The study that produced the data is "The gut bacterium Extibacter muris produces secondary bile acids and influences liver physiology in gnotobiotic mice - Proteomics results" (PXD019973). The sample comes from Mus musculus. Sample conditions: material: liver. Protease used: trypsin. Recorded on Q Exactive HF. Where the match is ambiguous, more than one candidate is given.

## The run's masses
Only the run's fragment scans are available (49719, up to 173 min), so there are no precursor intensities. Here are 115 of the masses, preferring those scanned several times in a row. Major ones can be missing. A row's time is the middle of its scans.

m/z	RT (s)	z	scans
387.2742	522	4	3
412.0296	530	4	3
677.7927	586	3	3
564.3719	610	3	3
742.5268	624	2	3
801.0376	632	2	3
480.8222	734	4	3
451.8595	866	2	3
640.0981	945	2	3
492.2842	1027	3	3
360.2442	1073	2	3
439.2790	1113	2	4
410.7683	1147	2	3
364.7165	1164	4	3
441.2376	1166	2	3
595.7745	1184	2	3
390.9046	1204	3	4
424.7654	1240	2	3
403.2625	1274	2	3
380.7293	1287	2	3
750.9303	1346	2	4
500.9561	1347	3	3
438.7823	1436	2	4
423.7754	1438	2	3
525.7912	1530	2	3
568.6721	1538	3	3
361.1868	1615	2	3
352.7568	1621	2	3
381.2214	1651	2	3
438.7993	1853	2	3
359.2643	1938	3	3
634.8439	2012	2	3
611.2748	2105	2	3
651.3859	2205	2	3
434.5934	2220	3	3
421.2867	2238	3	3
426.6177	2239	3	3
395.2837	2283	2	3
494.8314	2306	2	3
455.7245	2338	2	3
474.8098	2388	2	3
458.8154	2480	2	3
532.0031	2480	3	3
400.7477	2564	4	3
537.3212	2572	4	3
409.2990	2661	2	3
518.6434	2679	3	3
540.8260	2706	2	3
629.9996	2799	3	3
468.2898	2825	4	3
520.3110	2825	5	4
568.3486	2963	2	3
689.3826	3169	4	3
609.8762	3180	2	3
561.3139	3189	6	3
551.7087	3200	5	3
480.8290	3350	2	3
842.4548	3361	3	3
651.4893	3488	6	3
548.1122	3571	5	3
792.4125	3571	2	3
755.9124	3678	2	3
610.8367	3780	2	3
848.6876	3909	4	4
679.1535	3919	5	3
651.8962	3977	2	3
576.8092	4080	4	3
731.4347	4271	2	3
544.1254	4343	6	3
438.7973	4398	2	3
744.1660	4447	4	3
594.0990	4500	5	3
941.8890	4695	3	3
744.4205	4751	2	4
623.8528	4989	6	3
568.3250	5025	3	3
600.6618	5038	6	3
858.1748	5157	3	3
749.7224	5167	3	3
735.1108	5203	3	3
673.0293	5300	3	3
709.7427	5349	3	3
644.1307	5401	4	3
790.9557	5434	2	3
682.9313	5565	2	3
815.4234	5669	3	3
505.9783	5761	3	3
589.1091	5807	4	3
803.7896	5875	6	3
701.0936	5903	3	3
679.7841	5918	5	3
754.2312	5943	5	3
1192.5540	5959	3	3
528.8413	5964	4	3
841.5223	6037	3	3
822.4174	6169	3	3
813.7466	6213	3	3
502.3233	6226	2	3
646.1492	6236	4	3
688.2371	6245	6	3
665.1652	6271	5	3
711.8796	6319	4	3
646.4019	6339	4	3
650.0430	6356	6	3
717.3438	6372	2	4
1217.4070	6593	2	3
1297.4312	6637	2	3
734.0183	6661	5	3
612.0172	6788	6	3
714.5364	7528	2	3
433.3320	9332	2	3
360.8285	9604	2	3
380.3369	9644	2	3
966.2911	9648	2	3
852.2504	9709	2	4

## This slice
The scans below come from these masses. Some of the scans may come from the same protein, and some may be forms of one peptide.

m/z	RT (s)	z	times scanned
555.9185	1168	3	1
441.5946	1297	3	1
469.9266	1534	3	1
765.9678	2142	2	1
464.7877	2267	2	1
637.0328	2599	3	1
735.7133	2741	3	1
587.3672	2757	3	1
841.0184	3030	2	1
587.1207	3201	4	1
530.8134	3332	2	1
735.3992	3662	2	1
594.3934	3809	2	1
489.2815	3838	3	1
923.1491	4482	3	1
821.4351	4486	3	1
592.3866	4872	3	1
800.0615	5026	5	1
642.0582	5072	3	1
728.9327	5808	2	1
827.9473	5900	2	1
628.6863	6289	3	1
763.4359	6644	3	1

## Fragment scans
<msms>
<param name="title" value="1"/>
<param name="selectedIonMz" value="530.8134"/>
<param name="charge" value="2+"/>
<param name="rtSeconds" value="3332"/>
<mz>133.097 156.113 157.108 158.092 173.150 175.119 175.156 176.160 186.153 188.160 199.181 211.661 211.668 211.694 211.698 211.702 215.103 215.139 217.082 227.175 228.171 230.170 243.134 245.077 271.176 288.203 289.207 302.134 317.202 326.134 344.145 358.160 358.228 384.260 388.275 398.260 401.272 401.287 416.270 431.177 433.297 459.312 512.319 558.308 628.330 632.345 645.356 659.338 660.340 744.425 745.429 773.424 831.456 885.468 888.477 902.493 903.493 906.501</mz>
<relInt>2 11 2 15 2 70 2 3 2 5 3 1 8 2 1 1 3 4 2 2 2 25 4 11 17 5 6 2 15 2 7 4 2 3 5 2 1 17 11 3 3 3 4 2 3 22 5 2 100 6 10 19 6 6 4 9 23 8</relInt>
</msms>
Marked peaks:
| m/z | ion |
|---|---|
| 175.119 | y(1) +R |
| 288.203 | y(2) +I |
| 401.287 | y(3) +I |
| 645.356 | y(5) +DE |
| 744.425 | y(6) +V |
| 317.202 | b(1) +[+229.1629]-S |
| 416.270 | b(2) +V |
| 660.340 | b(4) +DE |
| 773.424 | b(5) +I |
| 157.108 | y(1)-H2O |
| 158.092 | y(1)-NH3 |
| 271.176 | y(2)-NH3 |
| 384.260 | y(3)-NH3 |
| 512.319 | y(4)-H2O |
| 628.330 | y(5)-NH3 |
| 398.260 | b(2)-H2O |
| 289.207 | a(1) |
| 388.275 | a(2) |
| 632.345 | a(4) |
| 745.429 | a(5) |
| 199.181 | II-CO internal |
| 215.103 | VD internal |
| 215.139 | EI-CO internal |
| 217.082 | DE-CO internal |
| 227.175 | II internal |
| 243.134 | EI internal |
| 245.077 | DE internal |
| 326.134 | VDE-H2O internal |
| 344.145 | VDE internal |
| 358.160 | DEI internal |
| 230.170 | whole tag |
Best hit: [+229.1629]-SVDEIIR
Confidence in the match: 0.95
Protein: Peroxiredoxin-1 (Prdx1, P35700)

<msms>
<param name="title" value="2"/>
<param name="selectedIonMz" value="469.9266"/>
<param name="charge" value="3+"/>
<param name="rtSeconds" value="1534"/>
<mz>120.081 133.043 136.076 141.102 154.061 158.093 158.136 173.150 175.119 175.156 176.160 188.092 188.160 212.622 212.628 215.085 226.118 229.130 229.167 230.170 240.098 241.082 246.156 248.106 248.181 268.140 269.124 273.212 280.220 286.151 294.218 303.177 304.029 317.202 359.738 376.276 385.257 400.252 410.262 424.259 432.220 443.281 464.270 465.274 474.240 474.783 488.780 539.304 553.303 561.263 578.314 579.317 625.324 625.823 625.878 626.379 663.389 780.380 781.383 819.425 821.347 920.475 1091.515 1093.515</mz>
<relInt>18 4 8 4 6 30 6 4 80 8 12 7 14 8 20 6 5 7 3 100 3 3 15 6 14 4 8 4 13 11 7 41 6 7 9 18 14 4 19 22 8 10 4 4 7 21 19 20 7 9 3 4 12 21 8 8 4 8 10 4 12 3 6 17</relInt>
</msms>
Marked peaks:
| m/z | ion |
|---|---|
| 175.119 | y(1) +R |
| 303.177 | y(2) +Q |
| 432.220 | y(3) +E |
| 561.263 | y(4) +E |
| 821.347 | y(6) +ME |
| 294.218 | b(1)^2 +[+229.1629]-K[+229.1629] |
| 359.738 | b(2)^2 +M |
| 424.259 | b(3)^2 +E |
| 488.780 | b(4)^2 +E |
| 553.303 | b(5)^2 +E |
| 158.093 | y(1)-NH3 |
| 286.151 | y(2)-NH3 |
| 230.170 | whole tag |
Best hit: [+229.1629]-K[+229.1629]MEEEQR
Confidence in the match: 0.99
Protein: Lysine-specific demethylase PHF2 (Phf2, Q9WTU0) (or a close relative)

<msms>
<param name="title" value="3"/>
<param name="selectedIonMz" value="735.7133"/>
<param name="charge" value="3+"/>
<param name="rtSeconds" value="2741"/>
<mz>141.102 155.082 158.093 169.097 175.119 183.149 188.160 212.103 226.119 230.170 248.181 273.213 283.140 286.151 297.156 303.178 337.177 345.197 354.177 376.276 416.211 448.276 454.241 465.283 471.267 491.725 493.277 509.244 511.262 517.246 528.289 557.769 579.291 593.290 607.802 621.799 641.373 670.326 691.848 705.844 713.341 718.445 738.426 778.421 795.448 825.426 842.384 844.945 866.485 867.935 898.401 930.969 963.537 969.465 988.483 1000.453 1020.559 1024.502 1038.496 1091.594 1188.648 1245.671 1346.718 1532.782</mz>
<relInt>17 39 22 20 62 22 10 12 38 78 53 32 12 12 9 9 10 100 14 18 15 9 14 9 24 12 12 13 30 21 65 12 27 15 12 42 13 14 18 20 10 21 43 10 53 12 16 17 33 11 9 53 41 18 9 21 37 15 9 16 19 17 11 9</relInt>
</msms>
Marked peaks:
| m/z | ion |
|---|---|
| 175.119 | y(1) +R |
| 303.178 | y(3) +GA |
| 471.267 | y(5) +PA |
| 528.289 | y(6) +G |
| 641.373 | y(7) +I |
| 738.426 | y(8) +P |
| 795.448 | y(9) +G |
| 866.485 | y(10) +A |
| 963.537 | y(11) +P |
| 1020.559 | y(12) +G |
| 1091.594 | y(13) +A |
| 1188.648 | y(14) +P |
| 1245.671 | y(15) +G |
| 1346.718 | y(16) +T |
| 1532.782 | y(18) +GE |
| 844.945 | y(19)^2 +R |
| 930.969 | y(21)^2 +GD |
| 345.197 | b(1) +[+229.1629]-N[+0.9840] |
| 517.246 | b(3) +GD |
| 337.177 | b(4)^2 +R |
| 509.244 | b(8)^2 |
| 557.769 | b(9)^2 +P |
| 593.290 | b(10)^2 +A |
| 621.799 | b(11)^2 +G |
| 670.326 | b(12)^2 +P |
| 705.844 | b(13)^2 +A |
| 867.935 | b(17)^2 |
| 158.093 | y(1)-NH3 |
| 286.151 | y(3)-NH3 |
| 454.241 | y(5)-NH3 |
| 511.262 | y(6)-NH3 |
| 778.421 | y(9)-NH3 |
| 713.341 | b(5)-NH3 |
| 842.384 | b(6)-NH3 |
| 1000.453 | b(8)-NH3 |
| 141.102 | PA-CO internal |
| 155.082 | GP internal |
| 169.097 | PA internal |
| 226.119 | GPA internal |
| 283.140 | GPAG internal |
| 297.156 | AGPA internal |
| 493.277 | PAGPIG internal |
| 230.170 | whole tag |
Best hit: [+229.1629]-N[+0.9840]GDRGETGPAGPAGPIGPAGAR
Confidence in the match: 0.99
Protein: Collagen alpha-1(I) chain (Col1a1, P11087)

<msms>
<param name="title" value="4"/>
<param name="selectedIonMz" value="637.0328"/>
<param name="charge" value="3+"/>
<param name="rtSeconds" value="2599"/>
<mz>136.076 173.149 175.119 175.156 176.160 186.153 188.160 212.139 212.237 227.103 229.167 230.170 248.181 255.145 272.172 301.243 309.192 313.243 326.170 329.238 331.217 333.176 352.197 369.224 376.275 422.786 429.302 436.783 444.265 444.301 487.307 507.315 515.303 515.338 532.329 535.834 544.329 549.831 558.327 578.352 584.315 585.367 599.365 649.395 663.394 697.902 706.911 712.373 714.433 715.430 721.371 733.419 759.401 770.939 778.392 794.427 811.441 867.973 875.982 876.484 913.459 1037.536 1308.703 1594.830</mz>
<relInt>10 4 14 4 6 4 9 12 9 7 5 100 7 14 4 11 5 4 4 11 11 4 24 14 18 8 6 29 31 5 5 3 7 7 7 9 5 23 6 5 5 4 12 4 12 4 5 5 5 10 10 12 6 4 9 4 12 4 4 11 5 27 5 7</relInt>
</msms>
Marked peaks:
| m/z | ion |
|---|---|
| 175.119 | y(1) +R |
| 272.172 | y(2) +P |
| 369.224 | y(3) +P |
| 584.315 | y(5) +SQ |
| 712.373 | y(6) +Q |
| 811.441 | y(7) +V |
| 1037.536 | y(9) +PE |
| 697.902 | y(10)^2 +K[+229.1629] |
| 733.419 | y(11)^2 +A |
| 329.238 | b(1) +[+229.1629]-V |
| 444.265 | b(2) +D |
| 515.303 | b(3) +A |
| 436.783 | b(4)^2 +K[+229.1629] |
| 549.831 | b(6)^2 +PE |
| 599.365 | b(7)^2 +V |
| 663.394 | b(8)^2 +Q |
| 706.911 | b(9)^2 +S |
| 770.939 | b(10)^2 +Q |
| 255.145 | y(2)-NH3 |
| 352.197 | y(3)-NH3 |
| 301.243 | a(1) |
| 487.307 | a(3) |
| 227.103 | PE internal |
| 326.170 | PEV internal |
| 429.302 | AK[+229.1629] internal |
| 544.329 | DAK[+229.1629] internal |
| 230.170 | whole tag |
Best hit: [+229.1629]-VDAK[+229.1629]PEVQSQPPR
Confidence in the match: 0.99
Protein: Ras GTPase-activating protein-binding protein 2 (G3bp2, P97379)

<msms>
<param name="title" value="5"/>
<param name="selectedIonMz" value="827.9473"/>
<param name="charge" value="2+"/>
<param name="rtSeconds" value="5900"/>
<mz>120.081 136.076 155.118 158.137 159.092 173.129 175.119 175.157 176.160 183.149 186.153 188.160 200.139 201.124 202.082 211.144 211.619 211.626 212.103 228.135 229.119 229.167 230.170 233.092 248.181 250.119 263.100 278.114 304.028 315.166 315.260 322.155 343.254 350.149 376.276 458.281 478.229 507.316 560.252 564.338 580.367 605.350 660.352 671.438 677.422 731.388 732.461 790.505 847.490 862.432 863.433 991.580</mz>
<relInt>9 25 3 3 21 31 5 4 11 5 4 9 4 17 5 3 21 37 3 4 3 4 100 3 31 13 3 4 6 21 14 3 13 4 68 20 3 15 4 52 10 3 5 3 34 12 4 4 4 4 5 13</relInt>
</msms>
Marked peaks:
| m/z | ion |
|---|---|
| 376.276 | y(1) +K[+229.1629] |
| 507.316 | y(2) +M |
| 564.338 | y(3) +G |
| 677.422 | y(4) +L |
| 790.505 | y(5) +L |
| 991.580 | y(7) +SN |
| 201.124 | b(2) +SL |
| 315.166 | b(3) +N |
| 478.229 | b(4) +Y |
| 173.129 | a(2) |
| 200.139 | LN-CO internal |
| 202.082 | SN internal |
| 228.135 | LN internal |
| 250.119 | NY-CO internal |
| 278.114 | NY internal |
| 322.155 | YW-CO internal |
| 350.149 | YW internal |
| 136.076 | immonium Y |
| 159.092 | immonium W |
| 230.170 | whole tag |
Best hit: SLNYWSNLLGMK[+229.1629]
Confidence in the match: 0.99
Protein: Glyoxalase domain-containing protein 4 (Glod4, Q9CPV4)

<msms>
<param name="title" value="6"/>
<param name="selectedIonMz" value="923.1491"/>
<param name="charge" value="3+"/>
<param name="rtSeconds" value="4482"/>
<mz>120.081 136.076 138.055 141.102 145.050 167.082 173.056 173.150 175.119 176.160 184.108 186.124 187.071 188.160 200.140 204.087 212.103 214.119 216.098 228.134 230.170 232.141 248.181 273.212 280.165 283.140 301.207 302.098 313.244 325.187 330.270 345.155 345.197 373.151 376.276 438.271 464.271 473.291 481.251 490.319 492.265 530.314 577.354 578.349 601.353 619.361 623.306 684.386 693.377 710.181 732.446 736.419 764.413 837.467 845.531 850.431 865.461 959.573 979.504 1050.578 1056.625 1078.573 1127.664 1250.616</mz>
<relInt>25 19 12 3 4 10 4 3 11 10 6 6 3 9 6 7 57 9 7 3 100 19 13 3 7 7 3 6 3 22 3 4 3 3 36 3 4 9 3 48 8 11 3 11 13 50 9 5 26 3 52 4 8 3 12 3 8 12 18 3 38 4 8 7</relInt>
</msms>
Marked peaks:
| m/z | ion |
|---|---|
| 376.276 | y(1) +K[+229.1629] |
| 490.319 | y(2) +N |
| 619.361 | y(3) +E |
| 732.446 | y(4) +L |
| 845.531 | y(5) +I |
| 959.573 | y(6) +N |
| 1056.625 | y(7) +P |
| 1127.664 | y(8) +A |
| 578.349 | b(3) +YGK[+229.1629] |
| 693.377 | b(4) +D |
| 764.413 | b(5) +A |
| 865.461 | b(6) +T |
| 979.504 | b(7) +N |
| 1078.573 | b(8) +V |
| 1250.616 | b(10) +GD |
| 473.291 | y(2)-NH3 |
| 601.353 | y(3)-H2O |
| 481.251 | b(7)-H2O^2 |
| 736.419 | a(5) |
| 837.467 | a(6) |
| 1050.578 | a(8) |
| 173.056 | GD internal |
| 184.108 | PN-CO internal |
| 186.124 | NV-CO internal |
| 187.071 | DA internal |
| 200.140 | NI-CO internal |
| 212.103 | PN internal |
| 214.119 | NV internal |
| 216.098 | TN internal |
| 228.134 | NI internal |
| 283.140 | APN internal |
| 302.098 | GDE internal |
| 325.187 | PNI internal |
| 438.271 | PNIL internal |
| 530.314 | GK[+229.1629]D internal |
| 120.081 | immonium F |
| 136.076 | immonium Y |
| 230.170 | whole tag |
Best hit: YGK[+229.1629]DATNVGDEGGFAPNILENK[+229.1629]
Confidence in the match: 0.99
Protein: Alpha-enolase (Eno1, P17182)

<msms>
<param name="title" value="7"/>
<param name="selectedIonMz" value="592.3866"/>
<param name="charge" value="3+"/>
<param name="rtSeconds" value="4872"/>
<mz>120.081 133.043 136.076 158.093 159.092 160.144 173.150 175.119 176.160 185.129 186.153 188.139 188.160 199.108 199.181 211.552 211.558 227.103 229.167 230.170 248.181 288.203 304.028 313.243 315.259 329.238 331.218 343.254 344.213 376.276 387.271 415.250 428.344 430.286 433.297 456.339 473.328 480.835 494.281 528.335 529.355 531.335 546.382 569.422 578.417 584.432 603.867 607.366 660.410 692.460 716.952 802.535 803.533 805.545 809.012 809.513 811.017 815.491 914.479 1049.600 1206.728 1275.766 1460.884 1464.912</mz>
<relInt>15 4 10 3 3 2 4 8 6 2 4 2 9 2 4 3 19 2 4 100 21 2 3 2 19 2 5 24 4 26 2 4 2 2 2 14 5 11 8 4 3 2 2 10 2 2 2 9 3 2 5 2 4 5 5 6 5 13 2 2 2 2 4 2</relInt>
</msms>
Marked peaks:
| m/z | ion |
|---|---|
| 376.276 | y(1) +K[+229.1629] |
| 480.835 | y(4)^2 +LNK[+229.1629] |
| 1206.728 | y(6) +MD |
| 603.867 | y(6)^2 |
| 660.410 | y(7)^2 +L |
| 716.952 | y(8)^2 +L |
| 343.254 | b(1) +[+229.1629]-I |
| 456.339 | b(2) +L |
| 569.422 | b(3) +L |
| 815.491 | b(5) +MD |
| 315.259 | a(1) |
| 428.344 | a(2) |
| 230.170 | whole tag |
Best hit: [+229.1629]-ILLMDLNK[+229.1629]K[+229.1629]
Confidence in the match: 0.98
Protein: Serum paraoxonase/arylesterase 1 (Pon1, P52430)

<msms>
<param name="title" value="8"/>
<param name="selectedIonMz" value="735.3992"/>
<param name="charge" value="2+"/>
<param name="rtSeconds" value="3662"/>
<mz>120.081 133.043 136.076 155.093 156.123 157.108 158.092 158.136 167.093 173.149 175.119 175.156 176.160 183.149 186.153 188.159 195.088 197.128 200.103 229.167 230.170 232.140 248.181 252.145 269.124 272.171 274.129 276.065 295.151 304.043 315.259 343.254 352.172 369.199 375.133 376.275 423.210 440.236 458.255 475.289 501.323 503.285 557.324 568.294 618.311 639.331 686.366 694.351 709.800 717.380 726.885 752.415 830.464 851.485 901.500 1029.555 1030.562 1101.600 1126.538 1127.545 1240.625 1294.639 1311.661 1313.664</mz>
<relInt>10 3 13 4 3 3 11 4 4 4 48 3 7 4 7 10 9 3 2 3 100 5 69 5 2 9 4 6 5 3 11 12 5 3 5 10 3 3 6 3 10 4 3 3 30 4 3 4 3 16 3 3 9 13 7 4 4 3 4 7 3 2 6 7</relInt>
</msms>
Marked peaks: no ion series assigned
Best hit: not identified

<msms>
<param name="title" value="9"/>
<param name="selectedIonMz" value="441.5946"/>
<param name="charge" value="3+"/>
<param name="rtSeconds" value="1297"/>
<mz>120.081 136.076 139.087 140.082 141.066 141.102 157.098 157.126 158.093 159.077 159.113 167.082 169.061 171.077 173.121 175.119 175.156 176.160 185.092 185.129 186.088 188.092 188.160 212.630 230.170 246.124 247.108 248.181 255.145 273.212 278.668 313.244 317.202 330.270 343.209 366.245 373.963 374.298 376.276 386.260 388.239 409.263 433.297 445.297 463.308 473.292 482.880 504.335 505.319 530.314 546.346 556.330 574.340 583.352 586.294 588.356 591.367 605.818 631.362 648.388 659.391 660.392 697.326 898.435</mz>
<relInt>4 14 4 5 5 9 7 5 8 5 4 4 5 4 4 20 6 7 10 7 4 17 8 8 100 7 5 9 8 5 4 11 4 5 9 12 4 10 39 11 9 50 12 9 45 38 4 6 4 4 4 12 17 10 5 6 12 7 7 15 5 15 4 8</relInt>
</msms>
Marked peaks:
| m/z | ion |
|---|---|
| 376.276 | y(1) +K[+229.1629] |
| 463.308 | y(2) +S |
| 591.367 | y(3) +Q |
| 648.388 | y(4) +G |
| 473.292 | b(2) +DK[+229.1629] |
| 574.340 | b(3) +T |
| 631.362 | y(4)-NH3 |
| 556.330 | b(3)-H2O |
| 278.668 | b(3)-H2O^2 |
| 445.297 | a(2) |
| 546.346 | a(3) |
| 230.170 | whole tag |
Best hit: DK[+229.1629]TTGQSK[+229.1629]
Confidence in the match: 0.99
Protein: Eukaryotic translation initiation factor 3 subunit G (Eif3g, Q9Z1D1)

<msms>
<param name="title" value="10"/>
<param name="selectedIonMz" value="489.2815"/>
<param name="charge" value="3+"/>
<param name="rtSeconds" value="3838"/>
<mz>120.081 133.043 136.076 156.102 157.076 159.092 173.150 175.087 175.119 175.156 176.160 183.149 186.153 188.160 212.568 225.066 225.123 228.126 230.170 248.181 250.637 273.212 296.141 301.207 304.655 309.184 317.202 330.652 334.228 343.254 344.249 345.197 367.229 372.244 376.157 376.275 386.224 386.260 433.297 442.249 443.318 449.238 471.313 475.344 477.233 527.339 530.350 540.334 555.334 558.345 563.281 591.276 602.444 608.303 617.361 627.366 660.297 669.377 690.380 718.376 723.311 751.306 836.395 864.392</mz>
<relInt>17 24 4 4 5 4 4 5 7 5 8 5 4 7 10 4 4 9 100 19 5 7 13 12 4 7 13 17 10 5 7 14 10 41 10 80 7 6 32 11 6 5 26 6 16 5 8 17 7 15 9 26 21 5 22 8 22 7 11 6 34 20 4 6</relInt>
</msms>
Marked peaks:
| m/z | ion |
|---|---|
| 376.275 | y(1) +K[+229.1629] |
| 602.444 | y(3) +LL |
| 317.202 | b(1) +[+229.1629]-S |
| 477.233 | b(2) +C[+57.0215] |
| 591.276 | b(3) +N |
| 751.306 | b(4) +C[+57.0215] |
| 864.392 | b(5) +L |
| 449.238 | a(2) |
| 563.281 | a(3) |
| 723.311 | a(4) |
| 836.395 | a(5) |
| 133.043 | immonium C(cam) |
| 230.170 | whole tag |
Best hit: [+229.1629]-SC[+57.0215]NC[+57.0215]LLLK[+229.1629]
Confidence in the match: 0.99
Protein: Alpha-enolase (Eno1, P17182)

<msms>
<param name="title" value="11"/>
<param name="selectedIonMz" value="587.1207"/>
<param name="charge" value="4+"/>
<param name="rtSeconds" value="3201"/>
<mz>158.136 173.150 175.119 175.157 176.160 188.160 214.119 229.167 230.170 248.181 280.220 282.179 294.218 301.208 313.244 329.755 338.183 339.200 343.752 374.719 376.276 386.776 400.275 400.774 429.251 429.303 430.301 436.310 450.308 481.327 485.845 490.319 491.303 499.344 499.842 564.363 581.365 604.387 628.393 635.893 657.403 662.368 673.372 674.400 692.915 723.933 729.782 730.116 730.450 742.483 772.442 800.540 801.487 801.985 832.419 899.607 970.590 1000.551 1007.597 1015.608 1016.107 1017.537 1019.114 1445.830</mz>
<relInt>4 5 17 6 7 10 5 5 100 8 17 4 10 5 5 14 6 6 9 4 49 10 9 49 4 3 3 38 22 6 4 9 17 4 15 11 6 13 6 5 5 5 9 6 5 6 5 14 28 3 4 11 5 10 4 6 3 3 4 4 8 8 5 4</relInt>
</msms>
Marked peaks:
| m/z | ion |
|---|---|
| 376.276 | y(1) +K[+229.1629] |
| 491.303 | y(2) +D |
| 604.387 | y(3) +I |
| 481.327 | y(4)^2 +K[+229.1629] |
| 674.400 | y(7)^2 +EQE |
| 723.933 | y(8)^2 +V |
| 294.218 | b(1)^2 +[+229.1629]-K[+229.1629] |
| 343.752 | b(2)^2 +V |
| 800.540 | b(3) +N |
| 400.774 | b(3)^2 |
| 899.607 | b(4) +V |
| 450.308 | b(4)^2 |
| 499.842 | b(5)^2 +V |
| 564.363 | b(6)^2 +E |
| 628.393 | b(7)^2 +Q |
| 692.915 | b(8)^2 +E |
| 581.365 | b(9)^3 +K[+229.1629] |
| 657.403 | b(11)^3 +ID |
| 230.170 | whole tag |
Best hit: [+229.1629]-K[+229.1629]VNVVEQEK[+229.1629]IDK[+229.1629]
Confidence in the match: 0.99
Protein: Alpha-enolase (Eno1, P17182)
Probably mixed in: [+229.1629]-LSENVIDR (2+), giving y(1) 175.119, b(4) 673.372, b(5) 772.442, y(7) 832.419, b(7) 1000.551

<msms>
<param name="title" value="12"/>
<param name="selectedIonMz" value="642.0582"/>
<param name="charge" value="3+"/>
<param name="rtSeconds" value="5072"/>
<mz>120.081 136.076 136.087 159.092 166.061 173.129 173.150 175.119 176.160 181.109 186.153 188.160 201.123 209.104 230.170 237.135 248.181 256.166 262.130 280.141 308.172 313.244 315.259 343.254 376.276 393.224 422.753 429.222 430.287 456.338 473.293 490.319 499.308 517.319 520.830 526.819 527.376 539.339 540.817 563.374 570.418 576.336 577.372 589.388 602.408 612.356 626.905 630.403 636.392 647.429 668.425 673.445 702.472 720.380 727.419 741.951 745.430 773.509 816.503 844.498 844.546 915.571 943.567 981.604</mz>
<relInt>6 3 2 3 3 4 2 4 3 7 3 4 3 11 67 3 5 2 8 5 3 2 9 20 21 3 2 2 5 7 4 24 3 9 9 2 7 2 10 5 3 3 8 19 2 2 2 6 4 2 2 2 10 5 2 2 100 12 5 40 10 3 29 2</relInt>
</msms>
Marked peaks:
| m/z | ion |
|---|---|
| 376.276 | y(1) +K[+229.1629] |
| 490.319 | y(2) +N |
| 589.388 | y(3) +V |
| 702.472 | y(4) +L |
| 773.509 | y(5) +A |
| 844.546 | y(6) +A |
| 981.604 | y(7) +H |
| 343.254 | b(1) +[+229.1629]-L |
| 430.287 | b(2) +S |
| 517.319 | b(3) +S |
| 630.403 | b(4) +L |
| 745.430 | b(5) +D |
| 844.498 | b(6) +V |
| 943.567 | b(7) +V |
| 540.817 | b(8)^2 +H |
| 576.336 | b(9)^2 +A |
| 473.293 | y(2)-NH3 |
| 499.308 | b(3)-H2O |
| 727.419 | b(5)-H2O |
| 315.259 | a(1) |
| 602.408 | a(4) |
| 816.503 | a(6) |
| 915.571 | a(7) |
| 173.129 | SL-CO internal |
| 181.109 | HA-CO internal |
| 201.123 | SL internal |
| 209.104 | HA internal |
| 237.135 | VH internal |
| 256.166 | AAL internal |
| 280.141 | HAA internal |
| 308.172 | VHA internal |
| 393.224 | HAAL internal |
| 230.170 | whole tag |
Best hit: [+229.1629]-LSSLDVVHAALVNK[+229.1629]
Confidence in the match: 0.99
Protein: Glycine N-acyltransferase (Glyat, Q91XE0)

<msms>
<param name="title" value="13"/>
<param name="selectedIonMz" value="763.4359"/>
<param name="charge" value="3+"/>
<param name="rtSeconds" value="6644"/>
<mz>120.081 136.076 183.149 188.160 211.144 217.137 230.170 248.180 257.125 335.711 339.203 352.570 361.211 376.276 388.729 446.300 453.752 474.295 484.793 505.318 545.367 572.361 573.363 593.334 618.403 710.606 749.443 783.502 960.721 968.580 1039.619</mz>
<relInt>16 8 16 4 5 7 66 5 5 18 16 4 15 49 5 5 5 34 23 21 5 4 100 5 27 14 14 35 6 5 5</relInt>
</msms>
Marked peaks:
| m/z | ion |
|---|---|
| 376.276 | y(1) +K[+229.1629] |
| 505.318 | y(2) +E |
| 618.403 | y(3) +L |
| 749.443 | y(4) +M |
| 361.211 | b(1) +[+229.1629]-M |
| 474.295 | b(2) +I |
| 573.363 | b(3) +V |
| 783.502 | b(5) +PL |
| 968.580 | b(7) +QG |
| 1039.619 | b(8) +A |
| 446.300 | a(2) |
| 545.367 | a(3) |
| 183.149 | PL-CO internal |
| 211.144 | PL internal |
| 257.125 | QGA internal |
| 339.203 | PLQ internal |
| 230.170 | whole tag |
Best hit: [+229.1629]-MIVPLQGAQMLQMLEK[+229.1629]
Confidence in the match: 0.99
Protein: Glycine N-acyltransferase (Glyat, Q91XE0)

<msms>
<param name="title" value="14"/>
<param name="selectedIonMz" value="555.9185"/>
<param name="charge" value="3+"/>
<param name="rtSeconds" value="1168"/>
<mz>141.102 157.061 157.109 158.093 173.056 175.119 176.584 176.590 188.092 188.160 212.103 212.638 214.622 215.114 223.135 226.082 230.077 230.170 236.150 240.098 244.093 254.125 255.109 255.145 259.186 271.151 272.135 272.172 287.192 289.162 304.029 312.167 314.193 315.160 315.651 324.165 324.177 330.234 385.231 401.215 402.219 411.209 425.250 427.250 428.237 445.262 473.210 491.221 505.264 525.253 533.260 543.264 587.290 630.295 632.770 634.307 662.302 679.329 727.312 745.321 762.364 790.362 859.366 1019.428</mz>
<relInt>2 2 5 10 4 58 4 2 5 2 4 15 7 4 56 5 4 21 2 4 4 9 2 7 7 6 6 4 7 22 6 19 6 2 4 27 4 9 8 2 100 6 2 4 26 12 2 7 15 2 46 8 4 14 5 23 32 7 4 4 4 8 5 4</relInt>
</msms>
Marked peaks:
| m/z | ion |
|---|---|
| 175.119 | y(1) +R |
| 445.262 | y(3) +NR |
| 223.135 | y(3)^2 |
| 324.165 | y(5)^2 +SD |
| 632.770 | y(10)^2 |
| 287.192 | b(1) +[+229.1629]-G |
| 402.219 | b(2) +D |
| 533.260 | b(3) +M |
| 662.302 | b(4) +E |
| 790.362 | b(5) +Q |
| 1019.428 | b(7) +ND |
| 157.109 | y(1)-H2O |
| 158.093 | y(1)-NH3 |
| 314.193 | y(2)-NH3 |
| 427.250 | y(3)-H2O |
| 428.237 | y(3)-NH3 |
| 214.622 | y(3)-NH3^2 |
| 543.264 | y(4)-NH3 |
| 272.135 | y(4)-NH3^2 |
| 630.295 | y(5)-NH3 |
| 315.160 | y(5)-H2O^2 |
| 315.651 | y(5)-NH3^2 |
| 745.321 | y(6)-NH3 |
| 859.366 | y(7)-NH3 |
| 505.264 | a(3) |
| 634.307 | a(4) |
| 762.364 | a(5) |
| 230.077 | ND internal |
| 271.151 | NR internal |
| 473.210 | SDNR internal |
| 230.170 | whole tag |
Best hit: [+229.1629]-GDMEQNDSDNRR
Confidence in the match: 0.99
Protein: Ras GTPase-activating protein-binding protein 2 (G3bp2, P97379)

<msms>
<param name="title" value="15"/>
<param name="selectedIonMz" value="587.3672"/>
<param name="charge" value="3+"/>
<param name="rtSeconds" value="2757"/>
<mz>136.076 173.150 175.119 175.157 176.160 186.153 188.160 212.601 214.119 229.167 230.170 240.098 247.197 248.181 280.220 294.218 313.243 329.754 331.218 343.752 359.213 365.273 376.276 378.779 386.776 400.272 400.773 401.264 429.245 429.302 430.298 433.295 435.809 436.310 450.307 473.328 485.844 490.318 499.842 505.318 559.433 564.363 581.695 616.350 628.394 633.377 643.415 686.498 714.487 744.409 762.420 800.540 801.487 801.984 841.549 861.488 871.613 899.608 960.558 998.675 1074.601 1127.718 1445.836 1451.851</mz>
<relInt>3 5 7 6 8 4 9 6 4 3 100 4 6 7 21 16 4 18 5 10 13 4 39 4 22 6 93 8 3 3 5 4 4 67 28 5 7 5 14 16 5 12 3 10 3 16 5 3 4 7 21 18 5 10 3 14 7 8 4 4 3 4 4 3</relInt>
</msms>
Relative to scan 11, this peptide measures about 585.37 Da lighter. Recurring here: scan 11's b(3), b(3)^2, b(4), b(4)^2, b(5)^2, b(6)^2, b(7)^2 and y(1).
Marked peaks:
| m/z | ion |
|---|---|
| 376.276 | y(1) +K[+229.1629] |
| 505.318 | y(2) +E |
| 633.377 | y(3) +Q |
| 762.420 | y(4) +E |
| 861.488 | y(5) +V |
| 960.558 | y(6) +V |
| 1074.601 | y(7) +N |
| 294.218 | b(1)^2 +[+229.1629]-K[+229.1629] |
| 686.498 | b(2) +V |
| 343.752 | b(2)^2 |
| 800.540 | b(3) +N |
| 400.773 | b(3)^2 |
| 899.608 | b(4) +V |
| 450.307 | b(4)^2 |
| 998.675 | b(5) +V |
| 499.842 | b(5)^2 |
| 1127.718 | b(6) +E |
| 564.363 | b(6)^2 |
| 628.394 | b(7)^2 +Q |
| 616.350 | y(3)-NH3 |
| 744.409 | y(4)-H2O |
| 559.433 | a(1) |
| 871.613 | a(4) |
| 581.695 | precursor-NH3^3 |
| 214.119 | VN internal |
| 230.170 | whole tag |
Best hit: [+229.1629]-K[+229.1629]VNVVEQEK[+229.1629]
Confidence in the match: 0.99
Protein: Alpha-enolase (Eno1, P17182)

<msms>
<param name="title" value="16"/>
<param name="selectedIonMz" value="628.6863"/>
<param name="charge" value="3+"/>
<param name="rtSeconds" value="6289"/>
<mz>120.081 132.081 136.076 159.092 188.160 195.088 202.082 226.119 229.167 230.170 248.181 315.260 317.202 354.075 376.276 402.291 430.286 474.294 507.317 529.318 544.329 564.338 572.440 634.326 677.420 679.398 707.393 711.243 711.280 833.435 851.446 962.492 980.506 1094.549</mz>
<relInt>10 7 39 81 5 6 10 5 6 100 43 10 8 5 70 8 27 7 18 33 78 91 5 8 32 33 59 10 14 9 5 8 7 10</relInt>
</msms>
Against scan 5, this peptide measures about 229.16 Da heavier. Recurring here: scan 5's y(1), y(2), y(3) and y(4). Moved by the same mass: scan 5's b(2) to 430.286, b(3) to 544.329, b(4) to 707.393.
Marked peaks:
| m/z | ion |
|---|---|
| 376.276 | y(1) +K[+229.1629] |
| 507.317 | y(2) +M |
| 564.338 | y(3) +G |
| 677.420 | y(4) +L |
| 317.202 | b(1) +[+229.1629]-S |
| 430.286 | b(2) +L |
| 544.329 | b(3) +N |
| 707.393 | b(4) +Y |
| 980.506 | b(6) +WS |
| 1094.549 | b(7) +N |
| 962.492 | b(6)-H2O |
| 402.291 | a(2) |
| 679.398 | a(4) |
| 202.082 | SN internal |
| 136.076 | immonium Y |
| 159.092 | immonium W |
| 230.170 | whole tag |
Best hit: [+229.1629]-SLNYWSNLLGMK[+229.1629]
Confidence in the match: 0.99
Protein: Glyoxalase domain-containing protein 4 (Glod4, Q9CPV4)

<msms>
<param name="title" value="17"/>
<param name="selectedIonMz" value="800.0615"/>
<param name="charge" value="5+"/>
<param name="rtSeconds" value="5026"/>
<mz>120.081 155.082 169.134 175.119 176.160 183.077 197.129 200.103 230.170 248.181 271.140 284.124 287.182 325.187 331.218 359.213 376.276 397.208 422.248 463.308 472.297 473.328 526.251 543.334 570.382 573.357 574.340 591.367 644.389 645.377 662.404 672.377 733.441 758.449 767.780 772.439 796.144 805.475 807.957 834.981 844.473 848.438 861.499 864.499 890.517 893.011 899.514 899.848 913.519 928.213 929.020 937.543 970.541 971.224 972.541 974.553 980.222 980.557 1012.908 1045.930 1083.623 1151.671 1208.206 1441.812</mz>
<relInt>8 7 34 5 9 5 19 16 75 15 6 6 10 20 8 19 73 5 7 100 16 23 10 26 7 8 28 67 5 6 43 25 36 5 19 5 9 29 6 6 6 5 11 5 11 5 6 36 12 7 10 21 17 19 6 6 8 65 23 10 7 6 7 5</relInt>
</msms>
Marked peaks:
| m/z | ion |
|---|---|
| 376.276 | y(1) +K[+229.1629] |
| 463.308 | y(2) +S |
| 591.367 | y(3) +Q |
| 662.404 | y(4) +A |
| 733.441 | y(5) +A |
| 861.499 | y(6) +Q |
| 359.213 | b(1) +[+229.1629]-E |
| 472.297 | b(2) +L |
| 543.334 | b(3) +A |
| 672.377 | b(4) +E |
| 913.519 | b(6) +QL |
| 970.541 | b(7) +G |
| 1083.623 | b(8) +L |
| 972.541 | b(14)^2 |
| 767.780 | b(15)^3 +K[+229.1629] |
| 805.475 | b(16)^3 +L |
| 899.848 | b(19)^3 +PGE |
| 937.543 | b(20)^3 +L |
| 980.557 | b(21)^3 +E |
| 1012.908 | b(22)^3 +P |
| 1045.930 | b(23)^3 +V |
| 573.357 | y(3)-H2O |
| 574.340 | y(3)-NH3 |
| 287.182 | y(3)-H2O^2 |
| 644.389 | y(4)-H2O |
| 645.377 | y(4)-NH3 |
| 844.473 | y(6)-NH3 |
| 422.248 | y(6)-H2O^2 |
| 331.218 | a(1) |
| 155.082 | PG internal |
| 169.134 | PV-CO internal |
| 197.129 | PV internal |
| 200.103 | QA internal |
| 271.140 | QAA internal |
| 284.124 | PGE internal |
| 325.187 | PVQ internal |
| 397.208 | LPGE internal |
| 526.251 | PGELE internal |
| 230.170 | whole tag |
Best hit: [+229.1629]-ELAEQLGLSTGEK[+229.1629]EK[+229.1629]LPGELEPVQAAQSK[+229.1629]
Confidence in the match: 0.99
Protein: Eukaryotic translation initiation factor 3 subunit G (Eif3g, Q9Z1D1)

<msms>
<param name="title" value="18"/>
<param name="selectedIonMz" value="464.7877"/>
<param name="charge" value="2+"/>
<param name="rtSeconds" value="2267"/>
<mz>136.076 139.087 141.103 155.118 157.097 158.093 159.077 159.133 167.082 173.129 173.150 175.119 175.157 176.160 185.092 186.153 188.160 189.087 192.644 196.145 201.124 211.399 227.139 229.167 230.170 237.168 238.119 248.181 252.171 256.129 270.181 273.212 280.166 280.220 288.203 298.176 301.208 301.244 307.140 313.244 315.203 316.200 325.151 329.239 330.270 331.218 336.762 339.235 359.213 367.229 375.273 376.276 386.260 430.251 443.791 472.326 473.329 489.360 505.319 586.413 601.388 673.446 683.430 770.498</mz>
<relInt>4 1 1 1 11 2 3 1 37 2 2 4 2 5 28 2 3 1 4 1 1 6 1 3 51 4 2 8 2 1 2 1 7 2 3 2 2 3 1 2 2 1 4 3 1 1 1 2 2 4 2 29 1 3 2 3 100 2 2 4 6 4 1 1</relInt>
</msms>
Marked peaks:
| m/z | ion |
|---|---|
| 376.276 | y(1) +K[+229.1629] |
| 473.329 | y(2) +P |
| 586.413 | y(3) +I |
| 673.446 | y(4) +S |
| 770.498 | y(5) +P |
| 159.077 | b(2) +SA |
| 256.129 | b(3) +P |
| 238.119 | b(3)-H2O |
| 325.151 | b(4)-H2O |
| 280.166 | PSI-H2O internal |
| 298.176 | PSI internal |
| 230.170 | whole tag |
Best hit: SAPSIPK[+229.1629]
Confidence in the match: 0.98
Protein: Malate dehydrogenase, cytoplasmic (Mdh1, P14152)

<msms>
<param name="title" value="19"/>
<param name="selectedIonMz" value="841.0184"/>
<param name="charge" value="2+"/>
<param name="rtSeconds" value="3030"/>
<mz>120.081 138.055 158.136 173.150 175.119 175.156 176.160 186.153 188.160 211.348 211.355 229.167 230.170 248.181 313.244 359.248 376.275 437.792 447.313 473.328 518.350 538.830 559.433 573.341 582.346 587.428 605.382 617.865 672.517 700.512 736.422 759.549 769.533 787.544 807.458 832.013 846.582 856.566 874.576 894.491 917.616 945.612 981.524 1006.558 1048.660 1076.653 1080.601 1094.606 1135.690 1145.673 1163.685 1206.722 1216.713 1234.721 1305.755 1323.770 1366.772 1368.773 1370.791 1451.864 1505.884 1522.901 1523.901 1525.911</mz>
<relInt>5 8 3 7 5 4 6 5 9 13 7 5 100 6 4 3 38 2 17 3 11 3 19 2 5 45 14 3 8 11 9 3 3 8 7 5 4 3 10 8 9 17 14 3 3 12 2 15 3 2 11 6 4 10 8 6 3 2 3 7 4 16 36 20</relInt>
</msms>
Marked peaks:
| m/z | ion |
|---|---|
| 376.275 | y(1) +K[+229.1629] |
| 447.313 | y(2) +A |
| 518.350 | y(3) +A |
| 605.382 | y(4) +S |
| 736.422 | y(5) +M |
| 807.458 | y(6) +A |
| 894.491 | y(7) +S |
| 981.524 | y(8) +S |
| 1094.606 | y(9) +L |
| 587.428 | b(1) +[+229.1629]-K[+229.1629] |
| 700.512 | b(2) +L |
| 787.544 | b(3) +S |
| 874.576 | b(4) +S |
| 945.612 | b(5) +A |
| 1076.653 | b(6) +M |
| 538.830 | b(6)^2 |
| 1163.685 | b(7) +S |
| 582.346 | b(7)^2 |
| 1234.721 | b(8) +A |
| 617.865 | b(8)^2 |
| 1305.755 | b(9) +A |
| 359.248 | y(1)-NH3 |
| 769.533 | b(3)-H2O |
| 856.566 | b(4)-H2O |
| 1145.673 | b(7)-H2O |
| 573.341 | b(7)-H2O^2 |
| 1216.713 | b(8)-H2O |
| 559.433 | a(1) |
| 672.517 | a(2) |
| 759.549 | a(3) |
| 846.582 | a(4) |
| 917.616 | a(5) |
| 1048.660 | a(6) |
| 1135.690 | a(7) |
| 1206.722 | a(8) |
| 832.013 | precursor-H2O^2 |
| 230.170 | whole tag |
Best hit: [+229.1629]-K[+229.1629]LSSAMSAAK[+229.1629]
Confidence in the match: 0.99
Protein: Malate dehydrogenase, cytoplasmic (Mdh1, P14152)

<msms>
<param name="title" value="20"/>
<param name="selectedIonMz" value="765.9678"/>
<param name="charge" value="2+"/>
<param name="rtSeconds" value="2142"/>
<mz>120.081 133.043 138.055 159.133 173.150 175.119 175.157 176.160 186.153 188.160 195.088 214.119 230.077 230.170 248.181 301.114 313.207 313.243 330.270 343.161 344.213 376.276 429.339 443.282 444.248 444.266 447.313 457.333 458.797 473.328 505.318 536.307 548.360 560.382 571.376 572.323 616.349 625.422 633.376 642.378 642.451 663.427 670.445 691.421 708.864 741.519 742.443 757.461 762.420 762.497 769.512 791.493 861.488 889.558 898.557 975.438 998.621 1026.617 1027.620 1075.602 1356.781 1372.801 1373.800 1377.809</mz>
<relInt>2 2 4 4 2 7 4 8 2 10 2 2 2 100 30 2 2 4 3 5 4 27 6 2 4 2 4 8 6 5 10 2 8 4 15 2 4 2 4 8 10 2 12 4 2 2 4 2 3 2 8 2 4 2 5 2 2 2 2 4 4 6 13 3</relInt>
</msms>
Relative to scan 15, the neutral mass is about 229.16 Da lighter. Recurring here: that scan's y(1), y(2), y(3), y(4) and y(5). Shifted by that mass: scan 15's b(2) to 457.333, b(3) to 571.376, b(4) to 670.445, b(5) to 769.512, b(6) to 898.557.
Marked peaks:
| m/z | ion |
|---|---|
| 376.276 | y(1) +K[+229.1629] |
| 505.318 | y(2) +E |
| 633.376 | y(3) +Q |
| 762.420 | y(4) +E |
| 861.488 | y(5) +V |
| 457.333 | b(2) +K[+229.1629]V |
| 571.376 | b(3) +N |
| 670.445 | b(4) +V |
| 769.512 | b(5) +V |
| 898.557 | b(6) +E |
| 1026.617 | b(7) +Q |
| 616.349 | y(3)-NH3 |
| 330.270 | a(1) |
| 429.339 | a(2) |
| 642.451 | a(4) |
| 741.519 | a(5) |
| 998.621 | a(7) |
| 230.170 | whole tag |
| 1027.620 | b(7)+i |
Best hit: K[+229.1629]VNVVEQEK[+229.1629]
Confidence in the match: 0.90
Protein: Alpha-enolase (Eno1, P17182)

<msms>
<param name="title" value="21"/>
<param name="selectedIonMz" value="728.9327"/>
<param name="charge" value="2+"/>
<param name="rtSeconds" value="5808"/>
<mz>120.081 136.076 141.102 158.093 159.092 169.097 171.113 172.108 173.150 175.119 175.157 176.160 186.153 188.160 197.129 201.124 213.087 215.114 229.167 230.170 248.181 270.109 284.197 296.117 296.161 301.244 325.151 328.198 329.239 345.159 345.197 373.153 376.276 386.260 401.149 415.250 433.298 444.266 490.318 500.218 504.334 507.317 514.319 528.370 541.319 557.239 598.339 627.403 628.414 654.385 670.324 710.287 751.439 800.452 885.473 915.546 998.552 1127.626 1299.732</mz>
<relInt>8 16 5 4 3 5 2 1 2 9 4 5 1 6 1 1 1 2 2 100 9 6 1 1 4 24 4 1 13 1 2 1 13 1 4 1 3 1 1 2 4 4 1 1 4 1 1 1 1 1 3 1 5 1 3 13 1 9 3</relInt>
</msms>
Marked peaks: no ion series assigned
Best hit: unidentified

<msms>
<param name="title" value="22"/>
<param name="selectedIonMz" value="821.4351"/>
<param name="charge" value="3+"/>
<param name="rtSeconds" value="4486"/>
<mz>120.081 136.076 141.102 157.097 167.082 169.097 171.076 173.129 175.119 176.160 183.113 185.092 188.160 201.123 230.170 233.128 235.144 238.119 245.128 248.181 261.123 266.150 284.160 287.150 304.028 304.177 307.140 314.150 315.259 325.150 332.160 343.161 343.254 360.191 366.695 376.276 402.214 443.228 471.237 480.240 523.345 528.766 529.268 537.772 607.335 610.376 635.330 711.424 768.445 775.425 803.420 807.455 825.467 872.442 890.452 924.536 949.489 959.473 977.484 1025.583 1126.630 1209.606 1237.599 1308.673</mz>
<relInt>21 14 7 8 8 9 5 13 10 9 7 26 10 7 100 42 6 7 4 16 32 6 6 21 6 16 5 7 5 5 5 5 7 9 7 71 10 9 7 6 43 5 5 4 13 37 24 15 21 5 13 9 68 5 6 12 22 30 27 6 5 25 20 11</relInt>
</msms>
Marked peaks:
| m/z | ion |
|---|---|
| 376.276 | y(1) +K[+229.1629] |
| 523.345 | y(2) +F |
| 610.376 | y(3) +S |
| 711.424 | y(4) +T |
| 768.445 | y(5) +G |
| 825.467 | y(6) +G |
| 924.536 | y(7) +V |
| 1025.583 | y(8) +T |
| 1126.630 | y(9) +T |
| 304.177 | b(2) +FR |
| 635.330 | b(5) +PSF |
| 366.695 | b(6)^2 +P |
| 803.420 | b(7) +A |
| 402.214 | b(7)^2 |
| 890.452 | b(8) +S |
| 977.484 | b(9) +S |
| 537.772 | b(10)^2 +P |
| 1237.599 | b(11) +Y |
| 807.455 | y(6)-H2O |
| 287.150 | b(2)-NH3 |
| 471.237 | b(4)-NH3 |
| 872.442 | b(8)-H2O |
| 959.473 | b(9)-H2O |
| 480.240 | b(9)-H2O^2 |
| 528.766 | b(10)-H2O^2 |
| 607.335 | a(5) |
| 775.425 | a(7) |
| 949.489 | a(9) |
| 1209.606 | a(11) |
| 141.102 | PA-CO internal |
| 157.097 | VG internal |
| 167.082 | PS-H2O internal |
| 169.097 | PA internal |
| 173.129 | VT-CO internal |
| 183.113 | VT-H2O internal |
| 185.092 | PS internal |
| 201.123 | VT internal |
| 233.128 | PY-CO internal |
| 245.128 | FP internal |
| 261.123 | PY internal |
| 314.150 | PSF-H2O internal |
| 332.160 | PSF internal |
| 343.161 | PASS internal |
| 360.191 | PYV internal |
| 120.081 | immonium F |
| 136.076 | immonium Y |
| 230.170 | whole tag |
| 529.268 | b(10)-H2O^2+i |
Best hit: FRPSFPASSPYVTTVGGTSFK[+229.1629]
Confidence in the match: 0.99
Protein: Tripeptidyl-peptidase 1 (Tpp1, O89023)

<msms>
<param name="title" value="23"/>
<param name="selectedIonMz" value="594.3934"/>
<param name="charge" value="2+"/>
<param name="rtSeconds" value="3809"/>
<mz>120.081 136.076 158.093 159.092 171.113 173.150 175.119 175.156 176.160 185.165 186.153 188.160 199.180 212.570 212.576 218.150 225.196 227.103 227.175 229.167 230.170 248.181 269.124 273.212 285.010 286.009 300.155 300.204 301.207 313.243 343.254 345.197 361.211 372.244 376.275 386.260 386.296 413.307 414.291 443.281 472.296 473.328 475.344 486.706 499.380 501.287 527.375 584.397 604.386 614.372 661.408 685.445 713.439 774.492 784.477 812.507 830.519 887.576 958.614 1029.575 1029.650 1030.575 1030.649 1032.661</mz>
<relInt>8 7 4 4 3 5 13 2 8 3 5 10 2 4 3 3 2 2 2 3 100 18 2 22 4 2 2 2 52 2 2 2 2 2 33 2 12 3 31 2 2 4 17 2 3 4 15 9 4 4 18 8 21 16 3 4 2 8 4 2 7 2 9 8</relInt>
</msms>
Marked peaks:
| m/z | ion |
|---|---|
| 376.275 | y(1) +K[+229.1629] |
| 475.344 | y(2) +V |
| 604.386 | y(3) +E |
| 661.408 | y(4) +G |
| 774.492 | y(5) +L |
| 887.576 | y(6) +I |
| 301.207 | b(1) +[+229.1629]-A |
| 414.291 | b(2) +I |
| 527.375 | b(3) +L |
| 584.397 | b(4) +G |
| 713.439 | b(5) +E |
| 812.507 | b(6) +V |
| 273.212 | a(1) |
| 386.296 | a(2) |
| 499.380 | a(3) |
| 685.445 | a(5) |
| 171.113 | LG internal |
| 199.180 | IL-CO internal |
| 227.175 | IL internal |
| 300.155 | LGE internal |
| 230.170 | whole tag |
Best hit: [+229.1629]-AILGEVK[+229.1629]
Confidence in the match: 0.99
Protein: Elongation factor 1-gamma (Eef1g, Q9D8N0)

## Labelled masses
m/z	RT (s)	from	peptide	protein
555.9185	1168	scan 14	[+229.1629]-GDMEQNDSDNRR	G3bp2
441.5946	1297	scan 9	DK[+229.1629]TTGQSK[+229.1629]	Eif3g
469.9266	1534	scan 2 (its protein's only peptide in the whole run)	[+229.1629]-K[+229.1629]MEEEQR	Phf2 (or a close relative) (rests on one peptide)
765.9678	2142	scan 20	K[+229.1629]VNVVEQEK[+229.1629]	Eno1
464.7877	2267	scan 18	SAPSIPK[+229.1629]	Mdh1
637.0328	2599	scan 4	[+229.1629]-VDAK[+229.1629]PEVQSQPPR	G3bp2
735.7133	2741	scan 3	[+229.1629]-N[+0.9840]GDRGETGPAGPAGPIGPAGAR	Col1a1
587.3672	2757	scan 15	[+229.1629]-K[+229.1629]VNVVEQEK[+229.1629]	Eno1
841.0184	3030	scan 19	[+229.1629]-K[+229.1629]LSSAMSAAK[+229.1629]	Mdh1
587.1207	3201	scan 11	[+229.1629]-K[+229.1629]VNVVEQEK[+229.1629]IDK[+229.1629]	Eno1
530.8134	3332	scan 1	[+229.1629]-SVDEIIR	Prdx1
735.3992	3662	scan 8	no label	-
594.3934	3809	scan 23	[+229.1629]-AILGEVK[+229.1629]	Eef1g
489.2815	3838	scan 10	[+229.1629]-SC[+57.0215]NC[+57.0215]LLLK[+229.1629]	Eno1
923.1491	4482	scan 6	YGK[+229.1629]DATNVGDEGGFAPNILENK[+229.1629]	Eno1
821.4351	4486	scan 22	FRPSFPASSPYVTTVGGTSFK[+229.1629]	Tpp1
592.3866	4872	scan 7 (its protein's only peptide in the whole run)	[+229.1629]-ILLMDLNK[+229.1629]K[+229.1629]	Pon1 (rests on one peptide)
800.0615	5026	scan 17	[+229.1629]-ELAEQLGLSTGEK[+229.1629]EK[+229.1629]LPGELEPVQAAQSK[+229.1629]	Eif3g
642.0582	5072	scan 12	[+229.1629]-LSSLDVVHAALVNK[+229.1629]	Glyat
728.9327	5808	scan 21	no label	-
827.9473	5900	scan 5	SLNYWSNLLGMK[+229.1629]	Glod4
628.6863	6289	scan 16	[+229.1629]-SLNYWSNLLGMK[+229.1629]	Glod4
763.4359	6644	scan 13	[+229.1629]-MIVPLQGAQMLQMLEK[+229.1629]	Glyat

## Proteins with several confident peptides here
- Scans 4 and 14: 2 peptides of Ras GTPase-activating protein-binding protein 2 (G3bp2, P97379). These scans cover residues 278-290 and 312-323 of its 482 residues.
- Scans 6, 10, 11, 15 and 20: 4 peptides of Alpha-enolase (Eno1, P17182). These scans cover residues 81-92, 200-221 and 336-343 of its 434 residues.
- Scans 9 and 17: 2 peptides of Eukaryotic translation initiation factor 3 subunit G (Eif3g, Q9Z1D1). These scans cover residues 181-209 and 273-280 of its 320 residues.
- Scans 12 and 13: 2 peptides of Glycine N-acyltransferase (Glyat, Q91XE0). These scans cover residues 1-16 and 170-183 of its 296 residues.
- Scans 18 and 19: 2 peptides of Malate dehydrogenase, cytoplasmic (Mdh1, P14152). These scans cover residues 143-149 and 239-248 of its 334 residues.